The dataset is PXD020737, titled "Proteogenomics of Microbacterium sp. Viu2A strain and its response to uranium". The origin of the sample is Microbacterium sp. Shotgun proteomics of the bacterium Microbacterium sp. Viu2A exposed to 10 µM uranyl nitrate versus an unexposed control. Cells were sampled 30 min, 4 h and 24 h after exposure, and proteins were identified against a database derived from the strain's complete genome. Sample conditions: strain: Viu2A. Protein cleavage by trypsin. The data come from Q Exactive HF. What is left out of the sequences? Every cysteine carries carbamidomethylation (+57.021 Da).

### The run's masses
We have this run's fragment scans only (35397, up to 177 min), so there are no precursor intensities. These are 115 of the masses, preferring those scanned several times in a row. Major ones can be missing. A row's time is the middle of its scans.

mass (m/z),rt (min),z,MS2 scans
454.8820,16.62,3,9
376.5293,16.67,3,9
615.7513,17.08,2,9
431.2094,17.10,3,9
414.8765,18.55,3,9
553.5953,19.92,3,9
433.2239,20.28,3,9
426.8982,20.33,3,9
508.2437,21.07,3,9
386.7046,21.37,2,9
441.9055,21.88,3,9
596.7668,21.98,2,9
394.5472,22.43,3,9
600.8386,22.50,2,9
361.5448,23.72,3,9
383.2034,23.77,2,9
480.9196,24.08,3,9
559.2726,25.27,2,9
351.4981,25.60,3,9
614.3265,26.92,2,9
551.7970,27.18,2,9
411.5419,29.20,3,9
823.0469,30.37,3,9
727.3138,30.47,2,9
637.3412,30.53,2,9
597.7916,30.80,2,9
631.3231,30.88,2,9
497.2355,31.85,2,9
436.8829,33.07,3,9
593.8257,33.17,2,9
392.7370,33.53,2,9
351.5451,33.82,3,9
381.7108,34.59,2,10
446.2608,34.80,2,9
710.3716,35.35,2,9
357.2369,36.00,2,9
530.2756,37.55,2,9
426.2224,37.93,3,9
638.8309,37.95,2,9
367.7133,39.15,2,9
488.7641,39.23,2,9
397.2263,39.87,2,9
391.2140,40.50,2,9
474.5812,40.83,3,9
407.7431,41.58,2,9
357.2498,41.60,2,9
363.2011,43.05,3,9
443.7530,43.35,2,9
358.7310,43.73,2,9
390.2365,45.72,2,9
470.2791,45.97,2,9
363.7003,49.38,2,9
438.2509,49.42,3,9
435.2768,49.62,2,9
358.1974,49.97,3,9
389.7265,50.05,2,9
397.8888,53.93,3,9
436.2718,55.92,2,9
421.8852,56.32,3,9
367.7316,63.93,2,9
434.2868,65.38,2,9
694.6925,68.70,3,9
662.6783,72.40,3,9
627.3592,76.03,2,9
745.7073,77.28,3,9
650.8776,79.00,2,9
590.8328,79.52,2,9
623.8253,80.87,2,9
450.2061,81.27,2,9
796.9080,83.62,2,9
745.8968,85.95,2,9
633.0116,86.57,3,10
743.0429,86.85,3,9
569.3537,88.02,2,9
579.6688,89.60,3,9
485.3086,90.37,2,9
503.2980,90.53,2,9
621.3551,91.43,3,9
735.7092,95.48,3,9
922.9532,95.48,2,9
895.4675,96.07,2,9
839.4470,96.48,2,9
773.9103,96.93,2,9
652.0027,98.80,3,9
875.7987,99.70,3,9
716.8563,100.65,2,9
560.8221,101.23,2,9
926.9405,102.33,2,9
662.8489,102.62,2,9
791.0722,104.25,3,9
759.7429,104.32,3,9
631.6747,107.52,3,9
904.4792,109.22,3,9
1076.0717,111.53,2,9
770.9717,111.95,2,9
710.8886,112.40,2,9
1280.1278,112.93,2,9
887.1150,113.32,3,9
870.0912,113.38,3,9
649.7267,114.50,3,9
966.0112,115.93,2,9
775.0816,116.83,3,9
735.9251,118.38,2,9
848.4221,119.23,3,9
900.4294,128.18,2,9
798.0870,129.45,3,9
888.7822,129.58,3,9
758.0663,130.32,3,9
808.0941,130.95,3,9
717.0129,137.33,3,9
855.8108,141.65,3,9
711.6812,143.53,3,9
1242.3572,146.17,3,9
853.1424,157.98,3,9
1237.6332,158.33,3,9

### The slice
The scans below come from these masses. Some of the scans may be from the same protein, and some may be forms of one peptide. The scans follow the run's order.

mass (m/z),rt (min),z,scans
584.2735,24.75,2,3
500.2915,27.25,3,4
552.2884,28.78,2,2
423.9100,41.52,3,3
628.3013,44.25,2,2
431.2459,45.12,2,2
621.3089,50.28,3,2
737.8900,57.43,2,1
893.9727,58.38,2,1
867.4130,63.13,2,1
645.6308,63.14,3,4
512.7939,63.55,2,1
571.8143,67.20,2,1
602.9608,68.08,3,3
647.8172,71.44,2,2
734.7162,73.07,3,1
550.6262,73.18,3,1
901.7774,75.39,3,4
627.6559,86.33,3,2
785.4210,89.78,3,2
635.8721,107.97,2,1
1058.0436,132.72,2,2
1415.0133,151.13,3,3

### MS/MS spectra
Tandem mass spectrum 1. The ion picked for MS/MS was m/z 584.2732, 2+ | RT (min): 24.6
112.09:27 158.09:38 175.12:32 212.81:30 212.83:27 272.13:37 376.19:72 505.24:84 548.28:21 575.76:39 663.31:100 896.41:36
Labelled peaks:
175.12 y(1)
376.19 y(4)
505.24 y(5)
896.41 y(8)
272.13 b(2)
548.28 b(4)
663.31 b(5)
158.09 y(1)-NH3
575.76 p-NH3²⁺
112.09 Imm-R-NH3
Best match: RDYLDESGGR
Conf.: 0.99
Source protein: GuaB3 family IMP dehydrogenase-related protein (NMQ05_05310, A0ACD4BCW0, Microbacterium maritypicum)

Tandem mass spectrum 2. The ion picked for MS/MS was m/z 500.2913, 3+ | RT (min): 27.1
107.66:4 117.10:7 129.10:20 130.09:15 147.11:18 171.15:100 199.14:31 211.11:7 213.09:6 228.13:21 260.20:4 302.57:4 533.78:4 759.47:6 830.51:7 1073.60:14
Labelled peaks:
147.11 y(1)
260.20 y(2)
759.47 y(7)
830.51 y(8)
1073.60 y(10)
199.14 b(2)
129.10 y(1)-H2O
130.09 y(1)-NH3
171.15 a(2)
228.13 internal VQ
Best match: VVVQNEAGTKNVIK
Conf.: 0.90
Source protein: 30S ribosomal protein S19 (rpsS, A0ACD4B4A0, Microbacterium maritypicum)

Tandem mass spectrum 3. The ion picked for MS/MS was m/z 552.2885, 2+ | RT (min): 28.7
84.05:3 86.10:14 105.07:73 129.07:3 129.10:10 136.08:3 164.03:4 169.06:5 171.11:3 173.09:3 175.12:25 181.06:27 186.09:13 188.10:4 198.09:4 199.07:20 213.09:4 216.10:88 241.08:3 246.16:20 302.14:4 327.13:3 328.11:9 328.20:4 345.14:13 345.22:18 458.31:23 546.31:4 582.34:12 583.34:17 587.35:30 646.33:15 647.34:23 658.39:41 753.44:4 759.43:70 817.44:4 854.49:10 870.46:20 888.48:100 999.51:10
Labelled peaks:
175.12 y(1)
246.16 y(2)
345.22 y(3)
458.31 y(4)
587.35 y(5)
658.39 y(6)
759.43 y(7)
888.48 y(8)
216.10 b(2)
345.14 b(3)
328.20 y(3)-NH3
870.46 y(8)-H2O
999.51 y(9)-NH3
198.09 b(2)-H2O
199.07 b(2)-NH3
327.13 b(3)-H2O
328.11 b(3)-NH3
188.10 a(2)
171.11 internal VA
173.09 internal TA
302.14 internal ETA
84.05 Imm-E-H2O
86.10 Imm-L/I
Best match: SQETAEIVAR
Conf.: 0.99
Source protein: Glycerol-3-phosphate dehydrogenase [NAD(P)+] (gpsA, A0AAJ5SL08, Microbacterium maritypicum)

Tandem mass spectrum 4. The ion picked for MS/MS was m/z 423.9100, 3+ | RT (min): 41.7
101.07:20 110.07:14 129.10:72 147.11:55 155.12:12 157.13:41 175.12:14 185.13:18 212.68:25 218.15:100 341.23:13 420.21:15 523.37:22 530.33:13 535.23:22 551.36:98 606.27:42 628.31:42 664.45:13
Labelled peaks:
147.11 y(1)
218.15 y(2)
420.21 y(4)
535.23 y(5)
606.27 y(6)
185.13 b(2)
341.23 b(3)
551.36 b(5)
664.45 b(6)
129.10 y(1)-H2O
157.13 a(2)
523.37 a(5)
Best match: ALRPLLADSDAK
Conf.: 0.99
Source protein: Glycerol-3-phosphate dehydrogenase [NAD(P)+] (gpsA, A0AAJ5SL08, Microbacterium maritypicum)

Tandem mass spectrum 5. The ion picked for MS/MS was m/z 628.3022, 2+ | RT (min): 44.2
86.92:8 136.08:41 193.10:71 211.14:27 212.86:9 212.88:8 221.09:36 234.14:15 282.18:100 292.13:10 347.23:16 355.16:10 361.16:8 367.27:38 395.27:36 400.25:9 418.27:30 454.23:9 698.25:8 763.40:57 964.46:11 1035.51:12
Labelled peaks:
763.40 y(7)
964.46 y(9)
1035.51 y(10)
221.09 b(2)
292.13 b(3)
193.10 a(2)
355.16 internal PADA
454.23 internal PADAV
136.08 Imm-Y
Best match: GYASNPADAVYK
Conf.: 0.90
Source protein: ABC transporter substrate-binding protein (NMQ05_03915, A0ACD4B8U1, Microbacterium maritypicum)

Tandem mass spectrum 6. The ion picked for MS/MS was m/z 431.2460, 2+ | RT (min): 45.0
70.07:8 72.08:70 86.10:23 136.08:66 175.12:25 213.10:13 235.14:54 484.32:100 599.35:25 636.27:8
Labelled peaks:
175.12 y(1)
484.32 y(4)
599.35 y(5)
235.14 a(2)
70.07 Imm-P
72.08 Imm-V
86.10 Imm-L/I
136.08 Imm-Y
Best match: VYDPIVR
Conf.: 0.99
Source protein: SDR family NAD(P)-dependent oxidoreductase (F6W70_11060, A0AAD3X088, Microbacterium maritypicum)

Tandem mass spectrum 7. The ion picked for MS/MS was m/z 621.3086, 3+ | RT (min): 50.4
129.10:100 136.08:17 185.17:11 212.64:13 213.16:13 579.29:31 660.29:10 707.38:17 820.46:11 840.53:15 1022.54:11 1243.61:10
Labelled peaks:
579.29 y(4)
707.38 y(5)
820.46 y(6)
1022.54 y(8)
660.29 b(7)-NH3
136.08 Imm-Y
Best match: KSMATTGYSDLKEFQR
Conf.: 0.90
Source protein: GuaB3 family IMP dehydrogenase-related protein (NMQ05_05310, A0ACD4BCW0, Microbacterium maritypicum)

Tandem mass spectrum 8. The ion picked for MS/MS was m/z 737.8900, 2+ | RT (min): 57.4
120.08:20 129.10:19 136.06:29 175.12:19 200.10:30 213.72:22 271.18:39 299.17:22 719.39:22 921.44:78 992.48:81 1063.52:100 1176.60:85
Labelled peaks:
175.12 y(1)
719.39 y(6)
921.44 y(8)
992.48 y(9)
1063.52 y(10)
1176.60 y(11)
200.10 b(3)
299.17 b(4)
271.18 a(4)
Best match: AGAVLAASDCSVVVR
Conf.: 0.99
Source protein: HSP90 family protein (F6W70_03250, A0AAD3X503, Microbacterium maritypicum)

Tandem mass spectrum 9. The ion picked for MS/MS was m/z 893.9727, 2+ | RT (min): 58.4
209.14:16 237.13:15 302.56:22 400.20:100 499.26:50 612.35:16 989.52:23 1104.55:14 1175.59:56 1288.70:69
Labelled peaks:
989.52 y(11)
1104.55 y(12)
1175.59 y(13)
400.20 b(3)
499.26 b(4)
612.35 b(5)
209.14 internal VH-CO
237.13 internal VH
Best match: YVHVIADGGVGTSGDIVK
Conf.: 0.90
Source protein: GuaB3 family IMP dehydrogenase-related protein (NMQ05_05310, A0ACD4BCW0, Microbacterium maritypicum)

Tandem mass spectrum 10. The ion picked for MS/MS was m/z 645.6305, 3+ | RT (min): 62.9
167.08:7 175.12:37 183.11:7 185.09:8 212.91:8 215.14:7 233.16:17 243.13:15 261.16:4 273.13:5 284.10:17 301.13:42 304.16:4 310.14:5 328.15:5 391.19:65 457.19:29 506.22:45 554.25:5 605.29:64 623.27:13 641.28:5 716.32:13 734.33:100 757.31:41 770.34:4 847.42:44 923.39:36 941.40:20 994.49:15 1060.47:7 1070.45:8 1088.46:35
Labelled peaks:
175.12 y(1)
304.16 y(2)
391.19 y(3)
506.22 y(4)
605.29 y(5)
734.33 y(6)
847.42 y(7)
994.49 y(8)
301.13 b(2)
757.31 b(6)
941.40 b(8)
1088.46 b(9)
716.32 y(6)-H2O
923.39 b(8)-H2O
1070.45 b(9)-H2O
273.13 a(2)
1060.47 a(9)
167.08 internal PS-H2O
185.09 internal PS
215.14 internal IE-CO
233.16 internal FI-CO
243.13 internal IE
261.16 internal FI
310.14 internal PTE-H2O
328.15 internal PTE
457.19 internal PTEE
554.25 internal PTEEP
641.28 internal PTEEPS
Best match: YHPTEEPSFIEVDSER
Conf.: 0.99
Source protein: Small ribosomal subunit protein bS16 (rpsP, A0A4Y4B6K9, Microbacterium maritypicum)

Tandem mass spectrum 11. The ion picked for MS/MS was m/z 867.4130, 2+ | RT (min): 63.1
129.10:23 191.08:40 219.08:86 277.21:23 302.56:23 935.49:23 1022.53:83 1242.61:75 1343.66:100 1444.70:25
Labelled peaks:
935.49 y(7)
1022.53 y(8)
1242.61 y(10)
1343.66 y(11)
1444.70 y(12)
219.08 b(2)
191.08 a(2)
Best match: SMATTGYSDLKEFQR
Conf.: 0.90
Source protein: GuaB3 family IMP dehydrogenase-related protein (NMQ05_05310, A0ACD4BCW0, Microbacterium maritypicum)

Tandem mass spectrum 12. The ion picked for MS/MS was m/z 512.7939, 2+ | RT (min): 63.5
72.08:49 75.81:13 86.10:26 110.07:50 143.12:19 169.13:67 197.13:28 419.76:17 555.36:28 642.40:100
Labelled peaks:
555.36 y(5)
642.40 y(6)
419.76 y(8)²⁺
169.13 internal PV-CO
197.13 internal PV
72.08 Imm-V
86.10 Imm-L/I
Best match: DAPVSPLGIR
Conf.: 0.90
Source protein: ABC transporter ATP-binding protein (F6W70_17170, A0AAD3X0B7, Microbacterium maritypicum)

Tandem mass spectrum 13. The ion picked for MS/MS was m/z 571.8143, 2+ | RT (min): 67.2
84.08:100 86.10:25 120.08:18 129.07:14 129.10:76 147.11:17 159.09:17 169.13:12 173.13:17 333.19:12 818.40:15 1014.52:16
Labelled peaks:
147.11 y(1)
333.19 y(2)
818.40 y(6)
1014.52 y(8)
129.10 y(1)-H2O
84.08 Imm-K-NH3
159.09 Imm-W
Best match: KPVAPWMWK
Conf.: 0.99
Source protein: Cytochrome ubiquinol oxidase subunit I (cydA, A0A4Y4B8E0, Microbacterium maritypicum)

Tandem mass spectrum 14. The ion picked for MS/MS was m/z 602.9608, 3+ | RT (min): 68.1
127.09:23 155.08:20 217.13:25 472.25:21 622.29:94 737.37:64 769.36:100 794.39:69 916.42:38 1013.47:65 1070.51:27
Labelled peaks:
622.29 y(6)
769.36 y(7)
916.42 y(8)
1013.47 y(9)
1070.51 y(10)
472.25 b(4)
737.37 b(6)
794.39 b(7)
127.09 internal GP-CO
155.08 internal GP
Best match: SLRDQHGPFFGEFGGR
Conf.: 0.90
Source protein: Tryptophan synthase beta chain (trpB, A0AAJ5VEG7, Microbacterium maritypicum)

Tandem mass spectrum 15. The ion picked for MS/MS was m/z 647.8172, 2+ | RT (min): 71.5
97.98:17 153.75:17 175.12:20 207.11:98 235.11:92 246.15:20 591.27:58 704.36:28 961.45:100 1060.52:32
Labelled peaks:
175.12 y(1)
246.15 y(2)
961.45 y(8)
1060.52 y(9)
235.11 b(2)
591.27 b(5)
704.36 b(6)
207.11 a(2)
Best match: SFVEQLSEEAR
Conf.: 0.99
Source protein: Enoyl-CoA hydratase/isomerase family protein (PWF71_04075, A0AAJ6AQ29, Microbacterium maritypicum)

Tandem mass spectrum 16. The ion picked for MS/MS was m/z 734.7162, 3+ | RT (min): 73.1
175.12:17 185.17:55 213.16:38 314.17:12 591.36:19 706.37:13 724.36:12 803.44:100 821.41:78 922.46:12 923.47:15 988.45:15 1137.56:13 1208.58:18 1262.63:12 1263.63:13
Labelled peaks:
175.12 y(1)
591.36 y(5)
803.44 y(7)
213.16 b(2)
1262.63 b(11)
923.47 y(8)-NH3
185.17 a(2)
314.17 internal LAE
1263.63 b(11) M+1
Best match: VLAELHQIDNEHPDFVAVR
Conf.: 0.90
Source protein: SDR family NAD(P)-dependent oxidoreductase (F6W70_11060, A0AAD3X088, Microbacterium maritypicum)

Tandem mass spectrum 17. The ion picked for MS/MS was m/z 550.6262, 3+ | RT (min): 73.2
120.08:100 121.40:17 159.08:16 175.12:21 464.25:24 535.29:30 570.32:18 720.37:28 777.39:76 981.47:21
Labelled peaks:
175.12 y(1)
464.25 y(4)
535.29 y(5)
720.37 y(8)
777.39 y(9)
981.47 y(11)
159.08 b(2)
570.32 b(7)
120.08 Imm-F
Best match: TGAAGVLVGFGGGAASTTR
Conf.: 0.90
Source protein: GuaB3 family IMP dehydrogenase-related protein (NMQ05_05310, A0ACD4BCW0, Microbacterium maritypicum)

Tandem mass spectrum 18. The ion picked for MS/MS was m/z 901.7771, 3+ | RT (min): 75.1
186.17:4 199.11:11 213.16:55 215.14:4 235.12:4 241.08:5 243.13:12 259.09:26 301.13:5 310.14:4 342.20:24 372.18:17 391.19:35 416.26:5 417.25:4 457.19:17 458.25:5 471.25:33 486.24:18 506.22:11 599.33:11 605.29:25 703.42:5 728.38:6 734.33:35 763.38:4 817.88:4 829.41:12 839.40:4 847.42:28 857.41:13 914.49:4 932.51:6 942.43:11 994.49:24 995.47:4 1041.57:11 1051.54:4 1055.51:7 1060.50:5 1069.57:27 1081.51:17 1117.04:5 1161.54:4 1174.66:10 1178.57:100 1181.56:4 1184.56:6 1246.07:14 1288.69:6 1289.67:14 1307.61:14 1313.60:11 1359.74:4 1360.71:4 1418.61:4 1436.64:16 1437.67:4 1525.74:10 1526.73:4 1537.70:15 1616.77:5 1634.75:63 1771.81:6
Against scan 10, the neutral mass is about 768.44 Da heavier. Recurring here: scan 10's y(3), y(4), y(5), y(6), y(7) and y(8). Moved by the same mass: scan 10's b(2) to 1069.57 (b(9) here), b(6) to 1525.74 (b(13) here).
Labelled peaks:
391.19 y(3)
506.22 y(4)
605.29 y(5)
734.33 y(6)
847.42 y(7)
994.49 y(8)
1081.51 y(9)
1178.57 y(10)
1307.61 y(11)
1436.64 y(12)
1537.70 y(13)
1634.75 y(14)
817.88 y(14)²⁺
1771.81 y(15)
1060.50 y(18)²⁺
1117.04 y(19)²⁺
1181.56 y(20)²⁺
1246.07 y(21)²⁺
213.16 b(2)
342.20 b(3)
471.25 b(4)
932.51 b(8)
1069.57 b(9)
1525.74 b(13)
763.38 b(13)²⁺
829.41 y(7)-H2O
1161.54 y(10)-NH3
914.49 b(8)-H2O
458.25 b(8)-NH3²⁺
1041.57 a(9)
199.11 internal PT
215.14 internal IE-CO
235.12 internal HP
241.08 internal EE-H2O
243.13 internal IE
259.09 internal EE
301.13 internal YH
372.18 internal IEE
457.19 internal PTEE
486.24 internal GKYH
Best match: VIEEIGKYHPTEEPSFIEVDSER
Conf.: 0.99
Source protein: Small ribosomal subunit protein bS16 (rpsP, A0A4Y4B6K9, Microbacterium maritypicum)

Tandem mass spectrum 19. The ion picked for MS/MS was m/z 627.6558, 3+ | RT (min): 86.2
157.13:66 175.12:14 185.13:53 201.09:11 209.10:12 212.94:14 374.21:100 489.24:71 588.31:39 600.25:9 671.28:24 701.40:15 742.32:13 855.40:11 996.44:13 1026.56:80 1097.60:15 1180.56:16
Labelled peaks:
175.12 y(1)
374.21 y(4)
489.24 y(5)
588.31 y(6)
701.40 y(7)
1026.56 y(10)
1097.60 y(11)
185.13 b(2)
855.40 b(8)
1180.56 b(11)
157.13 a(2)
201.09 internal AE
209.10 internal HA
Best match: LAEEGFHAPLDLVDGAAR
Conf.: 0.90
Source protein: SDR family NAD(P)-dependent oxidoreductase (F6W70_11060, A0AAD3X088, Microbacterium maritypicum)

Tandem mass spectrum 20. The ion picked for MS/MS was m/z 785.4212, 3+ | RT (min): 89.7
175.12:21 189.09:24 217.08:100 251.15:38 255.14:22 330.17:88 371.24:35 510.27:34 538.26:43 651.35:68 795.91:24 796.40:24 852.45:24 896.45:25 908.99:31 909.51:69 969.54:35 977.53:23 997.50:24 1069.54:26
Labelled peaks:
175.12 y(1)
371.24 y(3)
969.54 y(9)
795.91 y(15)²⁺
852.45 y(16)²⁺
908.99 y(17)²⁺
977.53 y(18)²⁺
217.08 b(2)
330.17 b(3)
538.26 b(5)
651.35 b(6)
255.14 y(2)-NH3
189.09 a(2)
510.27 a(5)
251.15 internal HL
Best match: SELAHLLSSYAGRPSAITEVPR
Conf.: 0.90
Source protein: Tryptophan synthase beta chain (trpB, A0AAJ5VEG7, Microbacterium maritypicum)

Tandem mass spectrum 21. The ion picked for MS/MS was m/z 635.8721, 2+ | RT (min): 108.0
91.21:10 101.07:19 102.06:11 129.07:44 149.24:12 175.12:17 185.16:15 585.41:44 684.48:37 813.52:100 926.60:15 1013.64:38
Labelled peaks:
175.12 y(1)
585.41 y(5)
684.48 y(6)
813.52 y(7)
926.60 y(8)
1013.64 y(9)
129.07 b(2)
101.07 a(2)
102.06 Imm-E
Best match: GAESIEVLALLR
Conf.: 0.99
Source protein: Hypoxanthine phosphoribosyltransferase (hpt, A0ACD4B724, Microbacterium maritypicum)

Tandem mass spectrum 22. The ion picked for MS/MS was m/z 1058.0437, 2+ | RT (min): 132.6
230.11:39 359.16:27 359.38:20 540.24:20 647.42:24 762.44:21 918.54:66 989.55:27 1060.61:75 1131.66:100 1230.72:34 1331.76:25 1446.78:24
Labelled peaks:
647.42 y(5)
762.44 y(6)
918.54 y(8)
1060.61 y(10)
1131.66 y(11)
1230.72 y(12)
1331.76 y(13)
1446.78 y(14)
230.11 b(2)
359.16 b(3)
Best match: TQEFYDTVAAAGVDLFVIR
Conf.: 0.99
Source protein: GuaB3 family IMP dehydrogenase-related protein (NMQ05_05310, A0ACD4BCW0, Microbacterium maritypicum)

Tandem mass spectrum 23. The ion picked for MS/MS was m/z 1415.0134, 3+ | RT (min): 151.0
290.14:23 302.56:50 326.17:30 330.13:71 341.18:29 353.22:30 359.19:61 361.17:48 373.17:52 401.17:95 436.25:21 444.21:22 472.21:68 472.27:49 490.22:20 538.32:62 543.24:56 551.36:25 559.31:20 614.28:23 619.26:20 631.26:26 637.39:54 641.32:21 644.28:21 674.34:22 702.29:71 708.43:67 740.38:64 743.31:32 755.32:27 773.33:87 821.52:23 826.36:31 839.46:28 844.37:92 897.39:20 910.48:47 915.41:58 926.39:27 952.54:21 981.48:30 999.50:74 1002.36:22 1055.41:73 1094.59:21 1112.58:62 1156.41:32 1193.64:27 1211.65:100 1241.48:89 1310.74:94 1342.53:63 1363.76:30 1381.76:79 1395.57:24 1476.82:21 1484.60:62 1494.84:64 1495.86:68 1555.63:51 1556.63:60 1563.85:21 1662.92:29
Labelled peaks: none
Best match: no confident match

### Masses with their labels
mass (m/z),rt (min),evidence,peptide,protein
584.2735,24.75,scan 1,RDYLDESGGR,GuaB3 family IMP dehydrogenase-related protein (A0ACD4BCW0)
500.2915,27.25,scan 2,VVVQNEAGTKNVIK,rpsS
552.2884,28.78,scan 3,SQETAEIVAR,gpsA
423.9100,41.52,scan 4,ALRPLLADSDAK,gpsA
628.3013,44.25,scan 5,GYASNPADAVYK,ABC transporter substrate-binding protein (A0ACD4B8U1)
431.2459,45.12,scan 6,VYDPIVR,SDR family NAD(P)-dependent oxidoreductase (A0AAD3X088)
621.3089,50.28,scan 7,KSMATTGYSDLKEFQR,GuaB3 family IMP dehydrogenase-related protein (A0ACD4BCW0)
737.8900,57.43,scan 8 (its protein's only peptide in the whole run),AGAVLAASDCSVVVR,HSP90 family protein (A0AAD3X503) (rests on one peptide)
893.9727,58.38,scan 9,YVHVIADGGVGTSGDIVK,GuaB3 family IMP dehydrogenase-related protein (A0ACD4BCW0)
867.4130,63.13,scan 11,SMATTGYSDLKEFQR,GuaB3 family IMP dehydrogenase-related protein (A0ACD4BCW0)
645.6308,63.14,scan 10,YHPTEEPSFIEVDSER,rpsP
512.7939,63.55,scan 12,DAPVSPLGIR,ABC transporter ATP-binding protein (A0AAD3X0B7)
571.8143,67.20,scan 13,KPVAPWMWK,cydA
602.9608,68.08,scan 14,SLRDQHGPFFGEFGGR,trpB
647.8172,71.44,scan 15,SFVEQLSEEAR,Enoyl-CoA hydratase/isomerase family protein (A0AAJ6AQ29)
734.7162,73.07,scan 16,VLAELHQIDNEHPDFVAVR,SDR family NAD(P)-dependent oxidoreductase (A0AAD3X088)
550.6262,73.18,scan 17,TGAAGVLVGFGGGAASTTR,GuaB3 family IMP dehydrogenase-related protein (A0ACD4BCW0)
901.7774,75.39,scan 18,VIEEIGKYHPTEEPSFIEVDSER,rpsP
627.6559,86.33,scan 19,LAEEGFHAPLDLVDGAAR,SDR family NAD(P)-dependent oxidoreductase (A0AAD3X088)
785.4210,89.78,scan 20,SELAHLLSSYAGRPSAITEVPR,trpB
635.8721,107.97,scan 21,GAESIEVLALLR,hpt
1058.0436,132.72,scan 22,TQEFYDTVAAAGVDLFVIR,GuaB3 family IMP dehydrogenase-related protein (A0ACD4BCW0)
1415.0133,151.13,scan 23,unassigned,-

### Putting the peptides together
- Scans 1, 7, 9, 11, 17 and 22: 6 peptides of GuaB3 family IMP dehydrogenase-related protein (NMQ05_05310, A0ACD4BCW0, Microbacterium maritypicum). These scans cover residues 142-160, 206-224, 245-272 and 346-361 of its 371 residues.
- Scans 3 and 4: 2 peptides of Glycerol-3-phosphate dehydrogenase [NAD(P)+] (gpsA, A0AAJ5SL08, Microbacterium maritypicum). These scans cover residues 99-110 and 167-176 of its 377 residues.
- Scans 6, 16 and 19: 3 peptides of SDR family NAD(P)-dependent oxidoreductase (F6W70_11060, A0AAD3X088, Microbacterium maritypicum). These scans cover residues 27-45 and 462-486 of its 506 residues.
- Scans 10 and 18: 2 peptides of Small ribosomal subunit protein bS16 (rpsP, A0A4Y4B6K9, Microbacterium maritypicum). These scans cover residues 33-55 of its 142 residues.
- Scans 14 and 20: 2 peptides of Tryptophan synthase beta chain (trpB, A0AAJ5VEG7, Microbacterium maritypicum). These scans cover residues 2-17 and 45-66 of its 422 residues.